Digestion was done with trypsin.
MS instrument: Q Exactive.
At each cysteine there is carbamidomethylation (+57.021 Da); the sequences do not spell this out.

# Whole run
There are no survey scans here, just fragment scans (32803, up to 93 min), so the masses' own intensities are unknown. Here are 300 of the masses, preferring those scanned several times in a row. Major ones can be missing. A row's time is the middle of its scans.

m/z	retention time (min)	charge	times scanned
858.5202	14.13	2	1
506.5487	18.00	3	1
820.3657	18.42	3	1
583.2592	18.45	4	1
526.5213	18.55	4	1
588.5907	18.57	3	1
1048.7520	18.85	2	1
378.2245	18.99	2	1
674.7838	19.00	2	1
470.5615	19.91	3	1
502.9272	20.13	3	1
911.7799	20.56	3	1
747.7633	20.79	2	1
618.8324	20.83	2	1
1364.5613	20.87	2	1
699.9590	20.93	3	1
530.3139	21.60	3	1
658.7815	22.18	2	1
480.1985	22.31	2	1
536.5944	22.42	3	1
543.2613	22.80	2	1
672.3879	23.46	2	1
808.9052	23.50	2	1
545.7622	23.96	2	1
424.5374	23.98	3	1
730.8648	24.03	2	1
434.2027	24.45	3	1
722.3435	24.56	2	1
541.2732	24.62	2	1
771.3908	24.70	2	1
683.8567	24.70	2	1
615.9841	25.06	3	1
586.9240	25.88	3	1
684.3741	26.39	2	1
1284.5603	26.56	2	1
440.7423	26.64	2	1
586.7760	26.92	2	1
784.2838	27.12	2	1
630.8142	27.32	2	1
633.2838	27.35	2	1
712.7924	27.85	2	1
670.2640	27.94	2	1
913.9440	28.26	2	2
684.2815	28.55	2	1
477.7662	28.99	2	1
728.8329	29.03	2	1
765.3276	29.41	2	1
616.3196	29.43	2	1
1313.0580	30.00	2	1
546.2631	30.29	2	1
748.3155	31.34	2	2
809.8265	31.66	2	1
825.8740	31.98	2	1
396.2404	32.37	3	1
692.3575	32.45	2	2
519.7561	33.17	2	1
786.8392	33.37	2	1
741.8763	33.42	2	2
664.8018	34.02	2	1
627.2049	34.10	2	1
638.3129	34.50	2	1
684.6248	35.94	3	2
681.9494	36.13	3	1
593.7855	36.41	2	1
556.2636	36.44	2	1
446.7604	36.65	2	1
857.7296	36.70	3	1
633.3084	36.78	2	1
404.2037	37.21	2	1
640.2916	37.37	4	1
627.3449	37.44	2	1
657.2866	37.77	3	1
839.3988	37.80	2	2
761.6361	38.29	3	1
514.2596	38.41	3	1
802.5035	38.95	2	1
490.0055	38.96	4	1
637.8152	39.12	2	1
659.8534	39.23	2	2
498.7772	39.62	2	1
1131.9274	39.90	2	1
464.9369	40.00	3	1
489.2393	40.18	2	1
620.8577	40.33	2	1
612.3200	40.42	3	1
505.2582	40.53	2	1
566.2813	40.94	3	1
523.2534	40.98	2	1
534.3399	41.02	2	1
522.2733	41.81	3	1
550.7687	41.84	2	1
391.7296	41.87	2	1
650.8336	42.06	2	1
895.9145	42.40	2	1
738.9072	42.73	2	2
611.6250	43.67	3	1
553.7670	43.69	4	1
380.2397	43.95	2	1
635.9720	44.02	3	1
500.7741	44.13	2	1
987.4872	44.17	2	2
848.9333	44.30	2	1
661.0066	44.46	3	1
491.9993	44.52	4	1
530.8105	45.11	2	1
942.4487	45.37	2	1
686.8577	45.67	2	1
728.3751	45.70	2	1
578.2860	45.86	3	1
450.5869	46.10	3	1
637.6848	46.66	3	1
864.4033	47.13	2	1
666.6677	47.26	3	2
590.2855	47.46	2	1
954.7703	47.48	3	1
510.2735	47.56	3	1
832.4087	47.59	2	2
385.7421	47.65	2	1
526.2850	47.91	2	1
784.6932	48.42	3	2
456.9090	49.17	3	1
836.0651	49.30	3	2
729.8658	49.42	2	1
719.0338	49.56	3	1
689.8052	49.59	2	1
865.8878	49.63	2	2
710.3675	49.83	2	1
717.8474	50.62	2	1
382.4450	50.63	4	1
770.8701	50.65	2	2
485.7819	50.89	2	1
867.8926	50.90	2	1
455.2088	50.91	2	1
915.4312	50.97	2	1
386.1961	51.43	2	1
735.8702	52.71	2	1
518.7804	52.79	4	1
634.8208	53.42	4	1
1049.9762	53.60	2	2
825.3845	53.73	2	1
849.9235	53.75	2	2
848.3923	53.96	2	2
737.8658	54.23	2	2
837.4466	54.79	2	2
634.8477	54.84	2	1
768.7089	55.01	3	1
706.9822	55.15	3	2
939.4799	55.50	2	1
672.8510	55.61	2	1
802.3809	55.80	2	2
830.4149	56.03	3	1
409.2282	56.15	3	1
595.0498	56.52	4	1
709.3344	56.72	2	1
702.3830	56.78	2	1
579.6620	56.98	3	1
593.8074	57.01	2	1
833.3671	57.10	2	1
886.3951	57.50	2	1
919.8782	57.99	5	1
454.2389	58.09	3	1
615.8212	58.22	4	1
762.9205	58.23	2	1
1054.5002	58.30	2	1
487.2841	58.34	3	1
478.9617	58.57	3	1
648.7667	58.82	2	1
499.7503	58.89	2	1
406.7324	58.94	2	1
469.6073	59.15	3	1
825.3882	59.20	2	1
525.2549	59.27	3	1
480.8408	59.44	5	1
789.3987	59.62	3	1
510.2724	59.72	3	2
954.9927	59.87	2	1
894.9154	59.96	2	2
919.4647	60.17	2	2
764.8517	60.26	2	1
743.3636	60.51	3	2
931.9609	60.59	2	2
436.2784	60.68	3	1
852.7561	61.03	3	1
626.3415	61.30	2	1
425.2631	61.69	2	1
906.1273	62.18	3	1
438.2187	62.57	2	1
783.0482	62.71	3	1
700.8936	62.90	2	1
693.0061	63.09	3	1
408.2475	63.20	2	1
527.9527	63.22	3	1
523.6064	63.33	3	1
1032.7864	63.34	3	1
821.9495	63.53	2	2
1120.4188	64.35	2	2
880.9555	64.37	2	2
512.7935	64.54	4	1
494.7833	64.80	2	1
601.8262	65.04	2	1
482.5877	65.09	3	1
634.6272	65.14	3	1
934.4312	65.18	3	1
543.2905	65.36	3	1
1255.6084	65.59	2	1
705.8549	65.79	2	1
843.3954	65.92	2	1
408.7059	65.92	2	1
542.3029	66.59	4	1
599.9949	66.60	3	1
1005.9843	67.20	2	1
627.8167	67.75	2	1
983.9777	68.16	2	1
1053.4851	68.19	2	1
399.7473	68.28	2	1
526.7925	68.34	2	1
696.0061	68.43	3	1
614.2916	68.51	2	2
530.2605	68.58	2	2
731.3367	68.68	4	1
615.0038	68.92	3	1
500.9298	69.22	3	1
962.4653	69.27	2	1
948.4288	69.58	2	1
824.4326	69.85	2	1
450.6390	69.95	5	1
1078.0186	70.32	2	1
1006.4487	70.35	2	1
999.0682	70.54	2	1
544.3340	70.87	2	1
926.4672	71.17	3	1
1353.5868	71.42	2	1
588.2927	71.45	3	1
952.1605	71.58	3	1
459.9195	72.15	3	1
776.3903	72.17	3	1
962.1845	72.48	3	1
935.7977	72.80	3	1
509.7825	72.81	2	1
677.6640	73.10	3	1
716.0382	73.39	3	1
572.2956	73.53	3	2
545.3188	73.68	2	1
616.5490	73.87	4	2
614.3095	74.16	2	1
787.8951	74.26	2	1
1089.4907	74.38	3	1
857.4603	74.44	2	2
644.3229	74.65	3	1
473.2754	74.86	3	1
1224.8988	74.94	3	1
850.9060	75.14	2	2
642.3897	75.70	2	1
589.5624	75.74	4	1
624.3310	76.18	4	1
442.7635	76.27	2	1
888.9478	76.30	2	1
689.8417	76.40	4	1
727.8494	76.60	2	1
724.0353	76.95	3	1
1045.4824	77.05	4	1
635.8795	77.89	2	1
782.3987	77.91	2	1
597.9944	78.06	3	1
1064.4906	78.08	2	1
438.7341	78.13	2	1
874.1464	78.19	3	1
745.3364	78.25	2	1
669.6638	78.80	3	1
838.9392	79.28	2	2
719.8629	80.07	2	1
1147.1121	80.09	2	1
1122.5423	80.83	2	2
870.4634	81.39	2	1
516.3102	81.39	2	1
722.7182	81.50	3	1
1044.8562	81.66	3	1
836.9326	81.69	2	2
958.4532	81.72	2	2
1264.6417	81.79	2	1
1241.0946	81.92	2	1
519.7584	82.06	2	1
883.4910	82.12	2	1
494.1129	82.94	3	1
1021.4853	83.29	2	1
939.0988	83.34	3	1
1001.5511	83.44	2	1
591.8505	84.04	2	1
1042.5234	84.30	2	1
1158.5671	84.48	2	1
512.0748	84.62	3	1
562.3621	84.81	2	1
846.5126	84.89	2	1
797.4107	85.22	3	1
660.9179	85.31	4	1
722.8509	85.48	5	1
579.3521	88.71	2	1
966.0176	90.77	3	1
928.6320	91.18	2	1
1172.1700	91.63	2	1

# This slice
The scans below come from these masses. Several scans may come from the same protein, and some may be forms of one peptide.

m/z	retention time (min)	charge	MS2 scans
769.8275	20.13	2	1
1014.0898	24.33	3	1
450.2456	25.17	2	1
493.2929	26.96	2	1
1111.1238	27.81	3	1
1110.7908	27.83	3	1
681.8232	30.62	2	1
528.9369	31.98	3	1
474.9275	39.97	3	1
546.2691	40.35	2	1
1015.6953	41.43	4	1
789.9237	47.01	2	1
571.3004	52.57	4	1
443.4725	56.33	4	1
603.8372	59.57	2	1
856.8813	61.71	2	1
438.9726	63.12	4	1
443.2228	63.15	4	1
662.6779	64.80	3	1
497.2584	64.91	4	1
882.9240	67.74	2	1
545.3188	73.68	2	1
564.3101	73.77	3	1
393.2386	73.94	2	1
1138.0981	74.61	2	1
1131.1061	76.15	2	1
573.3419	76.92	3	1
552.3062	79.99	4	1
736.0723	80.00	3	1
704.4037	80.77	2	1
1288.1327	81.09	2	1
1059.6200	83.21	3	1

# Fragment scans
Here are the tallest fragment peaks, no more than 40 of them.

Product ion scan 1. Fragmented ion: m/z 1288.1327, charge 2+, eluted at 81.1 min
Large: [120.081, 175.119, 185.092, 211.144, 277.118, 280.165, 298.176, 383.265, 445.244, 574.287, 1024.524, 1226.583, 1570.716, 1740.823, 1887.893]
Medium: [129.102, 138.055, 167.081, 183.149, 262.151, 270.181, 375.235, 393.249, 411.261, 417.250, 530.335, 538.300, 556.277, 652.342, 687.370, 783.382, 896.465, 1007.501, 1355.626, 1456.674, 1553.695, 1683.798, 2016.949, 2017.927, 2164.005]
Explained peaks:
- 175.119: y1 +R
- 262.151: y2 +S
- 375.235: y3 +I
- 538.300: y4 +Y
- 652.342: y5 +N
- 783.382: y6 +M
- 896.465: y7 +L
- 1024.524: y8 +Q
- 1226.583: y10 +SD
- 1355.626: y11 +E
- 1456.674: y12 +T
- 1570.716: y13 +N
- 1683.798: y14 +I
- 1740.823: y15 +G
- 1887.893: y16 +F
- 2016.949: y17 +E
- 2164.005: y18 +F
- 211.144: b2 +IP
- 298.176: b3 +S
- 411.261: b4 +I
- 687.370: b6 +FE
- 1007.501: y8-NH3
- 1553.695: y13-NH3
- 280.165: b3-H2O
- 393.249: b4-H2O
- 183.149: a2
- 270.181: a3
- 383.265: a4
- 167.081: internal-PS-H2O
- 185.092: internal-PS
- 277.118: internal-FE
- 445.244: internal-PSIF
- 574.287: internal-PSIFE
- 120.081: immonium F
Best hit: IPSIFEFGINTESDQLMNYISR with an M+1 precursor - 99%

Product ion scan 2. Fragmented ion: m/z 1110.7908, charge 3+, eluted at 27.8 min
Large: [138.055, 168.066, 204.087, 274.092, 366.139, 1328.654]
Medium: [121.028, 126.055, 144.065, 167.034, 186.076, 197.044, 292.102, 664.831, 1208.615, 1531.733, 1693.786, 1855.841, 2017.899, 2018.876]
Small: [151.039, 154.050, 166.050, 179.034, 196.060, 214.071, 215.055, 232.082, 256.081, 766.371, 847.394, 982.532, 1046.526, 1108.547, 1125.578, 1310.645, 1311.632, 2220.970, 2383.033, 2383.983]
Explained peaks: no assignments
Best hit: no peptide assigned

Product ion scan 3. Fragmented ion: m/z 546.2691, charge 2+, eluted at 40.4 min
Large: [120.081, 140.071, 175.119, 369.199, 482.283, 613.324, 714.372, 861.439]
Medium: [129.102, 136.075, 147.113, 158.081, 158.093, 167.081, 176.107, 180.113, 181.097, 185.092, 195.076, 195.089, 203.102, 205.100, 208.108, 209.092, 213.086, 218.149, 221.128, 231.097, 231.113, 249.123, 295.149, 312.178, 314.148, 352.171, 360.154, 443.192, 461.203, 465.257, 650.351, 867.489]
Explained peaks:
- 175.119: y1 +R
- 312.178: y2 +H
- 369.199: y3 +G
- 482.283: y4 +I
- 613.324: y5 +M
- 714.372: y6 +T
- 861.439: y7 +F
- 231.097: b2 +ET
- 158.093: y1-NH3
- 295.149: y2-NH3
- 352.171: y3-NH3
- 465.257: y4-NH3
- 213.086: b2-H2O
- 360.154: b3-H2O
- 461.203: b4-H2O
- 203.102: a2
- 195.089: internal-GH
- 221.128: internal-TF-CO
- 231.113: internal-TF-H2O
- 249.123: internal-TF
- 120.081: immonium F
Best hit: ETFTMIGHR - 99%

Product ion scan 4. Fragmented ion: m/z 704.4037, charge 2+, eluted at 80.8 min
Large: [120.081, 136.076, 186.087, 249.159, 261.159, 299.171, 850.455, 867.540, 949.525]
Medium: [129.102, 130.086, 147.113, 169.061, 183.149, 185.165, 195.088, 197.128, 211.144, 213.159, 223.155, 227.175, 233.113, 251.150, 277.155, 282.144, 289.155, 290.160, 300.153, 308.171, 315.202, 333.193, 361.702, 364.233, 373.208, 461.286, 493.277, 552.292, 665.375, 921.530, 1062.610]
Explained peaks:
- 233.113: y2 +VD
- 195.088: b2 +HG
- 308.171: b3 +I
- 552.292: b5 +PF
- 665.375: b6 +L
- 333.193: b6^2+
- 361.702: b7^2+ +G
- 850.455: b8 +Q
- 949.525: b9 +V
- 1062.610: b10 +L
- 290.160: b3-H2O
- 921.530: a9
- 299.171: internal-LGQ
- 120.081: immonium F
Best hit: HGIPFLGQVLLVD - 99%

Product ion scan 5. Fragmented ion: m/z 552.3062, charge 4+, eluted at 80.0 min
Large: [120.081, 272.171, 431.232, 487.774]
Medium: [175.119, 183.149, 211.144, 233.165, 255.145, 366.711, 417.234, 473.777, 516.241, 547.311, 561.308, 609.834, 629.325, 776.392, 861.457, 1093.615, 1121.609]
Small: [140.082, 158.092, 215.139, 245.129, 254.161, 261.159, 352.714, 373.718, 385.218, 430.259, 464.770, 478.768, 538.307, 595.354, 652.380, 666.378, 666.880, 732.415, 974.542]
Explained peaks:
- 175.119: y1 +R
- 385.218: b3 +DLR
- 595.354: b5 +PL
- 732.415: b6 +H
- 366.711: b6^2+
- 861.457: b7 +E
- 431.232: b7^2+
- 974.542: b8 +L
- 487.774: b8^2+
- 158.092: y1-NH3
- 478.768: b8-H2O^2+
Best hit: DLRPLHELPVSYIQDPRR with an M+2 precursor - 90%

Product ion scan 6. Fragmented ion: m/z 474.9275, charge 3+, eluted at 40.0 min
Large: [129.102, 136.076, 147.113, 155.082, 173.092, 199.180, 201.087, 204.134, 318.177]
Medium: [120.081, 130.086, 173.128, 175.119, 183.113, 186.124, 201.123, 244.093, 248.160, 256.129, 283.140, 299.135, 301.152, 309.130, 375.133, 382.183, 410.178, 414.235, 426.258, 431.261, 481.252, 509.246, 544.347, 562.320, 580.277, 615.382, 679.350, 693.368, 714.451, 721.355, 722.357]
Explained peaks:
- 147.113: y1 +K
- 204.134: y2 +G
- 318.177: y3 +N
- 431.261: y4 +L
- 544.347: y5 +L
- 615.382: y6 +A
- 714.451: y7 +V
- 426.258: y8^2+ +H
- 562.320: y11^2+ +TGN
- 201.087: b2 +AE
- 129.102: y1-H2O
- 130.086: y1-NH3
- 186.124: y2-H2O
- 301.152: y3-NH3
- 414.235: y4-NH3
- 173.092: a2
- 173.128: internal-VT-CO
- 183.113: internal-VT-H2O
- 201.123: internal-VT
- 309.130: internal-GNH
- 410.178: internal-TGNH
Best hit: AEVTGNHVALLNGK - 99%

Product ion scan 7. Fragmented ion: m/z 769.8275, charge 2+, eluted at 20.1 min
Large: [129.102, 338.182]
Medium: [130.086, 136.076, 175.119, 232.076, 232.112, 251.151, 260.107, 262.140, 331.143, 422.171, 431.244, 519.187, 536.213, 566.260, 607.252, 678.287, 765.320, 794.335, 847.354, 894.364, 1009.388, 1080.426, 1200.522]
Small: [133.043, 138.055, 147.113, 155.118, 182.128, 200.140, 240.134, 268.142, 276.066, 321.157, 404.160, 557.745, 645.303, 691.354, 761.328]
Explained peaks:
- 147.113: y1 +K
- 262.140: y2 +D
- 422.171: y3 +C
- 536.213: y4 +N
- 607.252: y5 +A
- 678.287: y6 +A
- 765.320: y7 +S
- 894.364: y8 +E
- 1009.388: y9 +D
- 1080.426: y10 +A
- 200.140: b2 +KA
- 645.303: b6
- 129.102: y1-H2O
- 130.086: y1-NH3
- 404.160: y3-H2O
- 519.187: y4-NH3
- 182.128: b2-H2O
- 331.143: internal-ACV
- 133.043: immonium C(cam)
Best hit: KACVADESAANCDK - 90%

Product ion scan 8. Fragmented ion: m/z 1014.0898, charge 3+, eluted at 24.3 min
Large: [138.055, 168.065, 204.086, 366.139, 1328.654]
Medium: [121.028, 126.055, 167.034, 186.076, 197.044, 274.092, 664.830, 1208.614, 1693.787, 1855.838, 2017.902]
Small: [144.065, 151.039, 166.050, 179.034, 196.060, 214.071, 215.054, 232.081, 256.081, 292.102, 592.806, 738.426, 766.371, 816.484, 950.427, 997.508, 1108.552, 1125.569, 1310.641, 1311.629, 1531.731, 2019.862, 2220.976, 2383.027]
Explained peaks: no assignments
Best hit: not identified

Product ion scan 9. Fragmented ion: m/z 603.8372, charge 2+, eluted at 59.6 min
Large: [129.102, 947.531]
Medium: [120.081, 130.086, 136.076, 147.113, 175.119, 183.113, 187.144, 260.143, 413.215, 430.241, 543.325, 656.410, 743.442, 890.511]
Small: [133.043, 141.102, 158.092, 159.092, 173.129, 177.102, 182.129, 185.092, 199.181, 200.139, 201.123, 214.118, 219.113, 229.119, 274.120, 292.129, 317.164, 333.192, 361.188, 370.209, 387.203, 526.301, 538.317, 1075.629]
Explained peaks:
- 175.119: y1 +R
- 333.192: y3 +GT
- 430.241: y4 +P
- 543.325: y5 +L
- 656.410: y6 +L
- 743.442: y7 +S
- 890.511: y8 +F
- 947.531: y9 +G
- 1075.629: y10 +K
- 538.317: y10^2+
- 260.143: b2 +MK
- 317.164: b3 +G
- 158.092: y1-NH3
- 413.215: y4-NH3
- 526.301: y5-NH3
- 173.129: internal-SL-CO
- 183.113: internal-SL-H2O
- 201.123: internal-SL
- 274.120: internal-GFS-H2O
- 292.129: internal-GFS
- 120.081: immonium F
Best hit: MKGFSLLPGTR - 99%

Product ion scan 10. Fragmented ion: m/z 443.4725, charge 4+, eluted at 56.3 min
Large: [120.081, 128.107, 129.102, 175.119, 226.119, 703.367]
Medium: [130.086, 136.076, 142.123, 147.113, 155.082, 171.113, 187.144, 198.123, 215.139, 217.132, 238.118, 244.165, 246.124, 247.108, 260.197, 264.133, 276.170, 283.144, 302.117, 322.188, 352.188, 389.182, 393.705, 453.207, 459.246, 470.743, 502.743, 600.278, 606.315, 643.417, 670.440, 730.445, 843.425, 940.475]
Explained peaks:
- 175.119: y1 +R
- 322.188: y2 +F
- 459.246: y3 +H
- 606.315: y4 +F
- 703.367: y5 +P
- 352.188: y5^2+
- 502.743: y8^2+ +PGM[Oxidation]
- 843.425: y7-CH4SO
- 940.475: y8-CH4SO
- 470.743: y8-CH4SO^2+
- 171.113: a2
- 302.117: internal-PGM[Oxidation]
- 389.182: internal-PQY
- 120.081: immonium F
- 136.076: immonium Y
Best hit: TPQYFKPGM[Oxidation]PFHFR with an M+2 precursor - 80%; else TPQYFKP[Oxidation]GMPFHFR with an M+2 precursor - 10%
The fragments leave the site open.

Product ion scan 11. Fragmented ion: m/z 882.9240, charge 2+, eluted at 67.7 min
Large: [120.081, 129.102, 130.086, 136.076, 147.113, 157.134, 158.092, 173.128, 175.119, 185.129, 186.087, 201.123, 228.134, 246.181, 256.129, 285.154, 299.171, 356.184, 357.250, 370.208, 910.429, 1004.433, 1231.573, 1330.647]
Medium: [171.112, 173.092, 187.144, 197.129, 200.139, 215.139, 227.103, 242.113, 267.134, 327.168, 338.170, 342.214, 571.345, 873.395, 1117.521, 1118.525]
Explained peaks:
- 175.119: y1 +R
- 185.129: b2 +AL
- 299.171: b3 +N
- 370.208: b4 +A
- 158.092: y1-NH3
- 1117.521: y9-CH4SO
- 1231.573: y10-CH4SO
- 157.134: a2
- 342.214: a4
- 285.154: internal-NAV
- 1118.525: y9-CH4SO isotope
Best hit: ALNAVNIM[Oxidation]MNNQMQR with an M+1 precursor - 40%; else ALNAVNIMM[Oxidation]NNQMQR with an M+1 precursor - 20%; else something unlisted - 40%
The fragments leave the site open.

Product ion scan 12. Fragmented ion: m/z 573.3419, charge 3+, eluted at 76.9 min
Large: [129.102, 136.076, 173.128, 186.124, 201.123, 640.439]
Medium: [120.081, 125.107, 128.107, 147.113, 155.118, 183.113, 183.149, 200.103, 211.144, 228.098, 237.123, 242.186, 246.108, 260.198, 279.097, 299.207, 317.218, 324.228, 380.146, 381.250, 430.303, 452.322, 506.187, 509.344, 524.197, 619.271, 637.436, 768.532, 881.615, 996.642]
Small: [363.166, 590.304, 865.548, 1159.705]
Explained peaks:
- 260.198: y2 +KL
- 317.218: y3 +G
- 430.303: y4 +L
- 640.439: y6 +PL
- 768.532: y7 +K
- 881.615: y8 +L
- 996.642: y9 +D
- 1159.705: y10 +Y
- 201.123: b2 +LS
- 242.186: y2-H2O
- 299.207: y3-H2O
- 183.113: b2-H2O
- 173.128: a2
- 183.149: internal-PL-CO
- 186.124: internal-GK
- 211.144: internal-PL
- 228.098: internal-SGT-H2O
- 246.108: internal-SGT
- 279.097: internal-YD
- 324.228: internal-PLL
- 380.146: internal-TYD
- 381.250: internal-PLLG
- 452.322: internal-LKPL
- 509.344: internal-PLLGK
- 136.076: immonium Y
Best hit: LSISGTYDLKPLLGKL - 99%

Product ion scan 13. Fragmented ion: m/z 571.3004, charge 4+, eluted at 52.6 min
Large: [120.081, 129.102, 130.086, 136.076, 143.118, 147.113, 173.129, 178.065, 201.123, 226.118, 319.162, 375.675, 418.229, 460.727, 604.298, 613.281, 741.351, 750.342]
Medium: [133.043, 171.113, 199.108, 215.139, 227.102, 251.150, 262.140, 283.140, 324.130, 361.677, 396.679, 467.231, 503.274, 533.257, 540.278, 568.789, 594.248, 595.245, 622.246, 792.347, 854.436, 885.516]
Explained peaks:
- 147.113: y1 +K
- 262.140: y2 +D
- 319.162: y3 +G
- 418.229: y4 +V
- 533.257: y5 +D
- 604.298: y6 +A
- 741.351: y7 +H
- 854.436: y8 +L
- 540.278: y10^2+ +PQ
- 568.789: y11^2+ +G
- 613.281: b5
- 750.342: b6 +H
- 375.675: b6^2+
- 460.727: b8^2+ +LG
- 129.102: y1-H2O
- 130.086: y1-NH3
- 143.118: internal-LG-CO
- 171.113: internal-LG
- 199.108: internal-PE-CO
- 226.118: internal-PQ
- 227.102: internal-PE
- 251.150: internal-HL
- 283.140: internal-GPQ
- 324.130: internal-HAD
- 622.246: internal-PEEEH
Best hit: KPEEEHLGILGPQLHADVGDK - 99%

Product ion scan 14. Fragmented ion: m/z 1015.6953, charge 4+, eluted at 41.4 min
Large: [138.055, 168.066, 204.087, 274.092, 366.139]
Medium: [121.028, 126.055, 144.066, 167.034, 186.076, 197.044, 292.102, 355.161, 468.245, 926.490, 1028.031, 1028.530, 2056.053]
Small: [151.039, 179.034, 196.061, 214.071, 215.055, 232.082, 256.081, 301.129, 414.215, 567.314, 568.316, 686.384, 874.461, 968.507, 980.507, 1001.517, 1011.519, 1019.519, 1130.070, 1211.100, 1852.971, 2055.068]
Explained peaks:
- 686.384: y6
- 874.461: y8 +ST
- 1011.519: y9 +H
- 301.129: b2 +YH
- 414.215: b3 +L
- 138.055: ox HexNAc fragment
- 144.066: ox HexNAc fragment
- 168.066: ox HexNAc-2H2O
- 186.076: ox HexNAc-H2O
- 204.087: ox HexNAc
- 274.092: ox NeuAc-H2O
- 292.102: ox NeuAc
- 366.139: ox HexHexNAc
- 926.490: Y0^2+
- 1028.031: Y1^2+
- 2055.068: Y1
- 1028.530: Y1^2+ isotope
Best hit: YHLNVTLHSTPEANKK with an N-glycan of about 2206 Da, composition not settled, taking the precursor as the M+2 isotope peak - 90%

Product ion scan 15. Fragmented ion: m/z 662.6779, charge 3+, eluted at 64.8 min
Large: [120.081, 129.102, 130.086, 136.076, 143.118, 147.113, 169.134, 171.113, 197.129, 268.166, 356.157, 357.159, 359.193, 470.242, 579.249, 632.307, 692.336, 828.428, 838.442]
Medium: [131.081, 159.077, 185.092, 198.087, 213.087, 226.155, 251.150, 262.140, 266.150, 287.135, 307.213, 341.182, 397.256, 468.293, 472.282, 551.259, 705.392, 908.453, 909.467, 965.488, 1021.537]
Explained peaks:
- 147.113: y1 +K
- 262.140: y2 +D
- 359.193: y3 +P
- 472.282: y4 +L
- 632.307: y5 +C
- 828.428: y7 +PV
- 965.488: y8 +H
- 226.155: b2 +KP
- 908.453: b8
- 1021.537: b9 +I
- 129.102: y1-H2O
- 130.086: y1-NH3
- 341.182: y3-H2O
- 307.213: b3-H2O
- 268.166: internal-PVA
- 357.159: internal-PVC
- 470.242: internal-PVCL
- 120.081: immonium F
- 136.076: immonium Y
Best hit: KPVAFSDYIHPVCLPDK - 99%

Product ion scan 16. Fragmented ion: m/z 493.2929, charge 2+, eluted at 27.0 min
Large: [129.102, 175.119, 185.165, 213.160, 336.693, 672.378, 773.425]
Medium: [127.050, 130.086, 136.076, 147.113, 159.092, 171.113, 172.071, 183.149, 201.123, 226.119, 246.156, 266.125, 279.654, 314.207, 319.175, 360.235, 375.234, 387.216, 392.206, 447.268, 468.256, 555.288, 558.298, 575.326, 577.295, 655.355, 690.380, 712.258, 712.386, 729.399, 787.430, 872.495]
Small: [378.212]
Explained peaks:
- 175.119: y1 +R
- 360.235: y3 +GK
- 447.268: y4 +S
- 575.326: y5 +Q
- 672.378: y6 +P
- 336.693: y6^2+
- 773.425: y7 +T
- 387.216: y7^2+
- 872.495: y8 +V
- 213.160: b2 +IV
- 314.207: b3 +T
- 558.298: y5-NH3
- 279.654: y5-NH3^2+
- 655.355: y6-NH3
- 378.212: y7-H2O^2+
- 185.165: a2
- 201.123: internal-VT
- 226.119: internal-PQ
Best hit: IVTPQSGKR - 99%

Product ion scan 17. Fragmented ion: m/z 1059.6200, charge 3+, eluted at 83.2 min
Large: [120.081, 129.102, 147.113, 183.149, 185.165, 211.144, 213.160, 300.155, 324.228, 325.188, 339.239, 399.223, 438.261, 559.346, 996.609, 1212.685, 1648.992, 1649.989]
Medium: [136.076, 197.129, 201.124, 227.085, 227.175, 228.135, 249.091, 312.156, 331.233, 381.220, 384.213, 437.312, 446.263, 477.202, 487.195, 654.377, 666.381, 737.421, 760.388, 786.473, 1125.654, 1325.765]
Explained peaks:
- 147.113: y1 +K
- 331.233: y3 +AL
- 446.263: y4 +D
- 559.346: y5 +I
- 786.473: y7 +NI
- 996.609: y9 +PI
- 1125.654: y10 +E
- 1212.685: y11 +S
- 1325.765: y12 +L
- 1648.992: y15 +PLL
- 213.160: b2 +VL
- 399.223: b4 +AD
- 760.388: b7 +LTM[Oxidation]
- 129.102: y1-H2O
- 654.377: y12-H2O^2+
- 185.165: a2
- 183.149: internal-PI-CO
- 197.129: internal-VP
- 201.124: internal-LS
- 211.144: internal-PI
- 227.175: internal-LL
- 228.135: internal-IN
- 249.091: internal-TM[Oxidation]
- 300.155: internal-LAD
- 324.228: internal-PLL
- 325.188: internal-PIN
- 339.239: internal-PIK
- 437.312: internal-PLLL
- 477.202: internal-DLTM[Oxidation]
- 666.381: internal-PINIID
- 1649.989: y15 isotope
Best hit: VLADLTM[Oxidation]LDTPIKVPLLLSEPINIIDALK with an M+2 precursor - 90%

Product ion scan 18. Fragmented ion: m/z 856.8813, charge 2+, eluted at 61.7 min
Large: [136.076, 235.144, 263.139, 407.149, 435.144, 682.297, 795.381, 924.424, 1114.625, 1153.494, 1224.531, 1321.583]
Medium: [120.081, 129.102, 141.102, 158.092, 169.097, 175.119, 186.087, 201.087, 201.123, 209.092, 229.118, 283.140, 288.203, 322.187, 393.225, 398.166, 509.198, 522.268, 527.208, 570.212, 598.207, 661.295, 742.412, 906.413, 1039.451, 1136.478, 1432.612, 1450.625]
Explained peaks:
- 175.119: y1 +R
- 322.187: y2 +F
- 393.225: y3 +A
- 522.268: y4 +E
- 682.297: y5 +C
- 795.381: y6 +I
- 924.424: y7 +E
- 1039.451: y8 +D
- 1153.494: y9 +N
- 1224.531: y10 +A
- 1321.583: y11 +P
- 661.295: y11^2+
- 1450.625: y12 +E
- 263.139: b2 +YV
- 158.092: y1-NH3
- 906.413: y7-H2O
- 1432.612: y12-H2O
- 235.144: a2
- 141.102: internal-PA-CO
- 169.097: internal-PA
- 186.087: internal-AN
- 201.087: internal-EA
- 201.123: internal-VE-CO
- 229.118: internal-VE
- 283.140: internal-PAN
- 398.166: internal-PAND
- 527.208: internal-PANDE
- 120.081: immonium F
- 136.076: immonium Y
Best hit: YVEPANDEICEAFR - 99%

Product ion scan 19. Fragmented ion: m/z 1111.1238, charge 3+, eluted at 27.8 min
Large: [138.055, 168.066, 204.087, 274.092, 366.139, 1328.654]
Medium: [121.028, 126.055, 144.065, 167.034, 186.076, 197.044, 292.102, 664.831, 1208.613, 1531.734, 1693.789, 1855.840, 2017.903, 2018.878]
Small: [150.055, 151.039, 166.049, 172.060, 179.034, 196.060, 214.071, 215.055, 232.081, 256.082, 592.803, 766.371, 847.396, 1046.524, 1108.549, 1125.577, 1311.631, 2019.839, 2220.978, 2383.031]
Explained peaks: no assignments
Best hit: not identified

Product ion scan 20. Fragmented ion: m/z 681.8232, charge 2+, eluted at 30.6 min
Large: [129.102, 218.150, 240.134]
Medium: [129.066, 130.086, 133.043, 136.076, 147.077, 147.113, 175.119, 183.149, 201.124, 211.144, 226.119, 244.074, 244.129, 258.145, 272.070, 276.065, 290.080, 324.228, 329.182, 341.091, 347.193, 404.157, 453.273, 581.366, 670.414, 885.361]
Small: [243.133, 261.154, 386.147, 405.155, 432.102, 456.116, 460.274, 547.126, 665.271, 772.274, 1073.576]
Explained peaks:
- 218.150: y2 +KA
- 347.193: y3 +E
- 460.274: y4 +L
- 670.414: y6 +PI
- 290.080: b2 +EC
- 201.124: y2-NH3
- 329.182: y3-H2O
- 272.070: b2-H2O
- 432.102: b3-H2O
- 547.126: b4-H2O
- 772.274: b6-H2O
- 885.361: b7-H2O
- 324.228: internal-PIL
- 404.157: internal-CDK
- 453.273: internal-PILE
- 581.366: internal-PILEK
- 133.043: immonium C(cam)
Best hit: ECCDKPILEKA - 99%

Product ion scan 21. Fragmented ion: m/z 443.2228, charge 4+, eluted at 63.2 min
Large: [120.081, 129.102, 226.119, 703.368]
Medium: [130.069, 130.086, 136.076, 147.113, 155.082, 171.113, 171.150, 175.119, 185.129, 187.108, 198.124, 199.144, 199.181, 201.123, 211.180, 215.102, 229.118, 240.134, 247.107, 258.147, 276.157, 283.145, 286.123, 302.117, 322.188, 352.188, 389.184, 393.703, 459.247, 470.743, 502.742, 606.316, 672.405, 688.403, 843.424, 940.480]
Explained peaks:
- 175.119: y1 +R
- 322.188: y2 +F
- 459.247: y3 +H
- 606.316: y4 +F
- 703.368: y5 +P
- 352.188: y5^2+
- 502.742: y8^2+ +PGM[Oxidation]
- 843.424: y7-CH4SO
- 940.480: y8-CH4SO
- 470.743: y8-CH4SO^2+
- 171.113: a2
- 302.117: internal-PGM[Oxidation]
- 389.184: internal-PQY
- 120.081: immonium F
- 136.076: immonium Y
Best hit: TPQYFKPGM[Oxidation]PFHFR with an M+1 precursor - 75%; else TPQYFKP[Oxidation]GMPFHFR with an M+1 precursor - 10%
The fragments leave the site open.

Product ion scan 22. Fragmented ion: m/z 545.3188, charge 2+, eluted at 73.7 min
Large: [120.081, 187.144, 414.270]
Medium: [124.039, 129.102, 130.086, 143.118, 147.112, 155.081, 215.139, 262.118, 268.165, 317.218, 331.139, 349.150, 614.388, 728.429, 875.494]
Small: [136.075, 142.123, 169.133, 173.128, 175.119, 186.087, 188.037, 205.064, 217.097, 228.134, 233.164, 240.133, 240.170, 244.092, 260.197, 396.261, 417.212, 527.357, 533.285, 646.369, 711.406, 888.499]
Explained peaks:
- 147.112: y1 +K
- 260.197: y2 +L
- 317.218: y3 +G
- 414.270: y4 +P
- 527.357: y5 +L
- 614.388: y6 +S
- 728.429: y7 +N
- 875.494: y8 +F
- 215.139: b2 +TL
- 129.102: y1-H2O
- 130.086: y1-NH3
- 396.261: y4-H2O
- 711.406: y7-NH3
- 187.144: a2
- 155.081: internal-PG
- 262.118: internal-FN
- 268.165: internal-LPG
- 331.139: internal-FNS-H2O
- 349.150: internal-FNS
- 120.081: immonium F
Best hit: TLFNSLPGLK - 99%

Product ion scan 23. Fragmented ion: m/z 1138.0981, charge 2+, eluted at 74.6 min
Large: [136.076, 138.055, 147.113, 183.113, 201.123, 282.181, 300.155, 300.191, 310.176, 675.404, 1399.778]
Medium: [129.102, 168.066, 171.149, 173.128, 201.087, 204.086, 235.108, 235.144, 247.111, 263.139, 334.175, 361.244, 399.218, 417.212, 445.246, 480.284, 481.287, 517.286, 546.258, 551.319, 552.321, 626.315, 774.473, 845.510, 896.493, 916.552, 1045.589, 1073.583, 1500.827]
Explained peaks:
- 147.113: y1 +K
- 361.244: y3 +TI
- 675.404: y7
- 774.473: y8 +V
- 845.510: y9 +A
- 916.552: y10 +A
- 1045.589: y11 +E
- 1399.778: y15
- 1500.827: y16 +T
- 201.087: b2 +AE
- 300.155: b3 +V
- 546.258: b5 +VM[Oxidation]
- 129.102: y1-H2O
Best hit: AEVVM[Oxidation]TQTPASVEAAVGGTVTIK - 99%

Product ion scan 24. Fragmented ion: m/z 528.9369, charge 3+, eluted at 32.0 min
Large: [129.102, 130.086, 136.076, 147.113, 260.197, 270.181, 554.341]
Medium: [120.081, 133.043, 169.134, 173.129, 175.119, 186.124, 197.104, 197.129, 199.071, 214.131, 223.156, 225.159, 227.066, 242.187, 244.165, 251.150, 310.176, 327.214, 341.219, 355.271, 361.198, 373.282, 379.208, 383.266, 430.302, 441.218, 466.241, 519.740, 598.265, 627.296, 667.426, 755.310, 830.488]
Explained peaks:
- 147.113: y1 +K
- 244.165: y2 +P
- 341.219: y3 +P
- 554.341: y5 +GR
- 667.426: y6 +L
- 830.488: y7 +Y
- 251.150: b2 +HL
- 379.208: b3 +Q
- 466.241: b4 +S
- 755.310: b6 +CE
- 129.102: y1-H2O
- 130.086: y1-NH3
- 361.198: b3-H2O
- 223.156: a2
- 214.131: internal-GR
- 327.214: internal-LGR
- 133.043: immonium C(cam)
- 136.076: immonium Y
Best hit: HLQSCEYLGRPPK - 99%

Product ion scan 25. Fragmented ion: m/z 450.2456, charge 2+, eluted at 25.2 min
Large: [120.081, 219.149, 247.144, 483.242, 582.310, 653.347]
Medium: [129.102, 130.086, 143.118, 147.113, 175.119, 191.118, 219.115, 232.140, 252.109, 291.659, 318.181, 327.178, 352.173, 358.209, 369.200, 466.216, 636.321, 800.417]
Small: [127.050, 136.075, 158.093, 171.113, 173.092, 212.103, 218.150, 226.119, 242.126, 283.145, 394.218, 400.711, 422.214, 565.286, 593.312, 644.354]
Explained peaks:
- 175.119: y1 +R
- 232.140: y2 +G
- 369.200: y3 +H
- 483.242: y4 +N
- 242.126: y4^2+
- 582.310: y5 +V
- 291.659: y5^2+
- 653.347: y6 +A
- 327.178: y6^2+
- 800.417: y7 +F
- 400.711: y7^2+
- 247.144: b2 +VF
- 318.181: b3 +A
- 158.093: y1-NH3
- 352.173: y3-NH3
- 466.216: y4-NH3
- 565.286: y5-NH3
- 283.145: y5-NH3^2+
- 636.321: y6-NH3
- 219.149: a2
- 143.118: internal-AV-CO
- 171.113: internal-AV
- 252.109: internal-NH
- 422.214: internal-AVNH
- 120.081: immonium F
Best hit: VFAVNHGR - 99%

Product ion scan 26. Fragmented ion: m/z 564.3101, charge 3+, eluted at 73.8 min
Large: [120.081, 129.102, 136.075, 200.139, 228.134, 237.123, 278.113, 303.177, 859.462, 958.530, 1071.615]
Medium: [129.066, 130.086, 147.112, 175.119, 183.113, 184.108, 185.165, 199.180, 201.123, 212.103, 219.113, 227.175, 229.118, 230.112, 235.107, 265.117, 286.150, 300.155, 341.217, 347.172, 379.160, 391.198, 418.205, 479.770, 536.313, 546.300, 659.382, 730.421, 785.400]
Explained peaks:
- 175.119: y1 +R
- 303.177: y2 +Q
- 418.205: y3 +D
- 546.300: y4 +K
- 659.382: y5 +L
- 730.421: y6 +A
- 859.462: y7 +E
- 958.530: y8 +V
- 479.770: y8^2+
- 1071.615: y9 +I
- 536.313: y9^2+
- 129.066: b2 +GA
- 230.112: b3 +T
- 286.150: y2-NH3
- 212.103: b3-H2O
- 199.180: internal-II-CO
- 200.139: internal-NI-CO
- 201.123: internal-VE-CO
- 227.175: internal-II
- 228.134: internal-NI
- 229.118: internal-VE
- 237.123: internal-TY-CO
- 265.117: internal-TY
- 278.113: internal-YN
- 300.155: internal-VEA
- 341.217: internal-NII
- 379.160: internal-TYN
- 391.198: internal-YNI
- 136.075: immonium Y
Best hit: GATYNIIVEALKDQR - 99%

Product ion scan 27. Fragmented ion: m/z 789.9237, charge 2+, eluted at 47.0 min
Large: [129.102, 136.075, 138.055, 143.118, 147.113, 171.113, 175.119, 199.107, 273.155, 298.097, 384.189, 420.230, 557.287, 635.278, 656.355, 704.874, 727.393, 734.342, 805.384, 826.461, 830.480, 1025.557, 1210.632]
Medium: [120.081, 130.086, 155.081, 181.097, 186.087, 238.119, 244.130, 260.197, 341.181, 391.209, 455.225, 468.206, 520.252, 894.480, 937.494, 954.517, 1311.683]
Explained peaks:
- 147.113: y1 +K
- 260.197: y2 +L
- 420.230: y3 +C
- 557.287: y4 +H
- 656.355: y5 +V
- 727.393: y6 +A
- 826.461: y7 +V
- 954.517: y8 +Q
- 1025.557: y9 +A
- 1210.632: y11 +GQ
- 1311.683: y12 +T
- 704.874: y13^2+ +P
- 171.113: b2 +GL
- 129.102: y1-H2O
- 130.086: y1-NH3
- 937.494: y8-NH3
- 143.118: a2
- 181.097: internal-PT-H2O
- 186.087: internal-GQ
- 199.107: internal-PT
- 298.097: internal-HC
- 384.189: internal-PTGQ
- 455.225: internal-PTGQA
- 468.206: internal-AVHC
Best hit: GLPTGQAQVAVHCLK - 99%

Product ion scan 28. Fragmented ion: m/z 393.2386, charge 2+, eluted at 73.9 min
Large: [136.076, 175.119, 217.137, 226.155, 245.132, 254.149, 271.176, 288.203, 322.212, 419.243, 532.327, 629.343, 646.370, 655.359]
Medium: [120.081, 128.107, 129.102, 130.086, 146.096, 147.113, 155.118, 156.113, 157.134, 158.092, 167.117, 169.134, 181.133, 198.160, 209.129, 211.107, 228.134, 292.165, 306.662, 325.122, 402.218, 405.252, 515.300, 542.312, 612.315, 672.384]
Explained peaks:
- 175.119: y1 +R
- 288.203: y2 +L
- 419.243: y3 +M
- 532.327: y4 +I
- 646.370: y6 +GG
- 254.149: b3 +[Delta:H(2)C(2)]-LGG
- 158.092: y1-NH3
- 271.176: y2-NH3
- 402.218: y3-NH3
- 515.300: y4-NH3
- 629.343: y6-NH3
- 169.134: a2
- 226.155: a3
- 217.137: internal-IM-CO
- 228.134: internal-GGI
- 245.132: internal-IM
Best hit: [Delta:H(2)C(2)]-LGGIMLR - 90%

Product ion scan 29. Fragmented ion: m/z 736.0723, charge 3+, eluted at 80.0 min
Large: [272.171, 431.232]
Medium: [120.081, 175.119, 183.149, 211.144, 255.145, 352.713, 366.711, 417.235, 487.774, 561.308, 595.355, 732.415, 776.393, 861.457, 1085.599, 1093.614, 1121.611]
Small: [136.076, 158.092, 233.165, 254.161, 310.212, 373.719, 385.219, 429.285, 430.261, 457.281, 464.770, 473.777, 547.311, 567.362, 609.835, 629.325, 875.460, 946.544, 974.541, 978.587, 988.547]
Explained peaks:
- 175.119: y1 +R
- 988.547: y16^2+
- 385.219: b3 +DLR
- 595.355: b5 +PL
- 732.415: b6 +H
- 366.711: b6^2+
- 861.457: b7 +E
- 431.232: b7^2+
- 974.541: b8 +L
- 487.774: b8^2+
- 158.092: y1-NH3
- 567.362: a5
- 946.544: a8
- 310.212: internal-LPV
- 136.076: immonium Y
Best hit: DLRPLHELPVSYIQDPRR with an M+2 precursor - 90%

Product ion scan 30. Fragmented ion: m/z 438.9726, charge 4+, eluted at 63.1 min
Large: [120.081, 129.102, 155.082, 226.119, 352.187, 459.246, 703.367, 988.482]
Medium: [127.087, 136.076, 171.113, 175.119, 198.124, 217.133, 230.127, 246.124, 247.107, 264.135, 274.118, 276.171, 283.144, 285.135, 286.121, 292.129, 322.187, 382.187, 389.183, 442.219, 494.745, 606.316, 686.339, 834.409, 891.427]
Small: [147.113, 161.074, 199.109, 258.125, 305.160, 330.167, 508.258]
Explained peaks:
- 175.119: y1 +R
- 322.187: y2 +F
- 459.246: y3 +H
- 230.127: y3^2+
- 606.316: y4 +F
- 703.367: y5 +P
- 352.187: y5^2+
- 834.409: y6 +M
- 891.427: y7 +G
- 988.482: y8 +P
- 494.745: y8^2+
- 330.167: y8^3+
- 199.109: b2 +TP
- 305.160: y2-NH3
- 442.219: y3-NH3
- 686.339: y5-NH3
- 171.113: a2
- 127.087: internal-PG-CO
- 155.082: internal-PG
- 198.124: internal-PQ-CO
- 226.119: internal-PQ
- 264.135: internal-QY-CO
- 276.171: internal-FK
- 285.135: internal-FH
- 286.121: internal-PGM
- 292.129: internal-QY
- 382.187: internal-PFH
- 389.183: internal-PQY
- 120.081: immonium F
- 136.076: immonium Y
Best hit: TPQYFKPGMPFHFR - 99%

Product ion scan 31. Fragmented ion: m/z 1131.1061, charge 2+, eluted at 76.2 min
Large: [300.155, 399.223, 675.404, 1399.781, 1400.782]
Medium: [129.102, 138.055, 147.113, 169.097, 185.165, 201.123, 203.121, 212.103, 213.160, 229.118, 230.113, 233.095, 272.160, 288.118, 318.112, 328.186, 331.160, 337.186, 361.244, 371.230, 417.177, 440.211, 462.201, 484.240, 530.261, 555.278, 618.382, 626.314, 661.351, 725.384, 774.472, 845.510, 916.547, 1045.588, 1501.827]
Explained peaks:
- 147.113: y1 +K
- 361.244: y3 +TI
- 618.382: y6 +GTV
- 675.404: y7 +G
- 774.472: y8 +V
- 845.510: y9 +A
- 916.547: y10 +A
- 1045.588: y11 +E
- 1399.781: y15
- 300.155: b3 +AEV
- 399.223: b4 +V
- 530.261: b5 +M
- 129.102: y1-H2O
- 272.160: a3
- 371.230: a4
- 169.097: internal-PA
- 201.123: internal-TV
- 212.103: internal-TQ-H2O
- 229.118: internal-EV
- 230.113: internal-TQ
- 233.095: internal-MT
- 328.186: internal-EVV
- 331.160: internal-TQT
- 462.201: internal-MTQT
- 484.240: internal-PASVE
- 555.278: internal-PASVEA
- 1400.782: y15 isotope
Best hit: AEVVMTQTPASVEAAVGGTVTIK with an M+2 precursor - 99%

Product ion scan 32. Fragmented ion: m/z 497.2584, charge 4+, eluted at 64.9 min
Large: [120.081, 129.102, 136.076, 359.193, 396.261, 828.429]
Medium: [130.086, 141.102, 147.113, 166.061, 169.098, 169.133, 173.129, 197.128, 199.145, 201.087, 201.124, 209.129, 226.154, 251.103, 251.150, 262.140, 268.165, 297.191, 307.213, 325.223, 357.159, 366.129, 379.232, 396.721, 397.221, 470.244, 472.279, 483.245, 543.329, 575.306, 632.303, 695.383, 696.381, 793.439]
Same neutral mass as scan 15, at another charge and at about the same time. Recurring here: scan 15's b2, y1, y2, y3, y4, y5 and y7.
Explained peaks:
- 147.113: y1 +K
- 262.140: y2 +D
- 359.193: y3 +P
- 472.279: y4 +L
- 632.303: y5 +C
- 828.429: y7 +PV
- 483.245: y8^2+ +H
- 226.154: b2 +KP
- 325.223: b3 +V
- 396.261: b4 +A
- 543.329: b5 +F
- 129.102: y1-H2O
- 130.086: y1-NH3
- 209.129: b2-NH3
- 307.213: b3-H2O
- 379.232: b4-NH3
- 169.133: internal-PV-CO
- 197.128: internal-PV
- 251.150: internal-IH
- 268.165: internal-PVA
- 357.159: internal-PVC
- 366.129: internal-SDY
- 470.244: internal-PVCL
- 120.081: immonium F
- 136.076: immonium Y
Best hit: KPVAFSDYIHPVCLPDK - 99%

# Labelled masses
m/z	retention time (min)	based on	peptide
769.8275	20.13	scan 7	KACVADESAANCDK
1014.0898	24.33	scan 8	unknown
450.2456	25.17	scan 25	VFAVNHGR
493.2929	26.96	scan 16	IVTPQSGKR
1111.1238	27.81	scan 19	unknown
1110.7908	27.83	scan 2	unknown
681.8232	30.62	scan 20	ECCDKPILEKA
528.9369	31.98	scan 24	HLQSCEYLGRPPK
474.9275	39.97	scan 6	AEVTGNHVALLNGK
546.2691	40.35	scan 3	ETFTMIGHR
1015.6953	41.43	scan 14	YHLNVTLHSTPEANKK carrying about 2206 Da of N-glycan of unsettled composition, taking the precursor as the M+2 isotope peak
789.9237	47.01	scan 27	GLPTGQAQVAVHCLK
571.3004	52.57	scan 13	KPEEEHLGILGPQLHADVGDK
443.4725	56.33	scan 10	TPQYFKPGM[Oxidation]PFHFR with an M+2 precursor (site uncertain)
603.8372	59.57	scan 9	MKGFSLLPGTR
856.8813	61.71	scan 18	YVEPANDEICEAFR
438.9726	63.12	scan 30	TPQYFKPGMPFHFR
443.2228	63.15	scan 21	TPQYFKPGM[Oxidation]PFHFR with an M+1 precursor (site uncertain)
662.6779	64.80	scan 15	KPVAFSDYIHPVCLPDK
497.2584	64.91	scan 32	KPVAFSDYIHPVCLPDK
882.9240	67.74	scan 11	ALNAVNIM[Oxidation]MNNQMQR with an M+1 precursor (only a guess)
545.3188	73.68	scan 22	TLFNSLPGLK
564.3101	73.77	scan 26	GATYNIIVEALKDQR
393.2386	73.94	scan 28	[Delta:H(2)C(2)]-LGGIMLR
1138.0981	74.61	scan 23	AEVVM[Oxidation]TQTPASVEAAVGGTVTIK
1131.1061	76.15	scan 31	AEVVMTQTPASVEAAVGGTVTIK with an M+2 precursor
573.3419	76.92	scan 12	LSISGTYDLKPLLGKL
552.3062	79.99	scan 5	DLRPLHELPVSYIQDPRR with an M+2 precursor
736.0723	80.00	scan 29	DLRPLHELPVSYIQDPRR with an M+2 precursor
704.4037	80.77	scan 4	HGIPFLGQVLLVD
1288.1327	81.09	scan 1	IPSIFEFGINTESDQLMNYISR with an M+1 precursor
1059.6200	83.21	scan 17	VLADLTM[Oxidation]LDTPIKVPLLLSEPINIIDALK with an M+2 precursor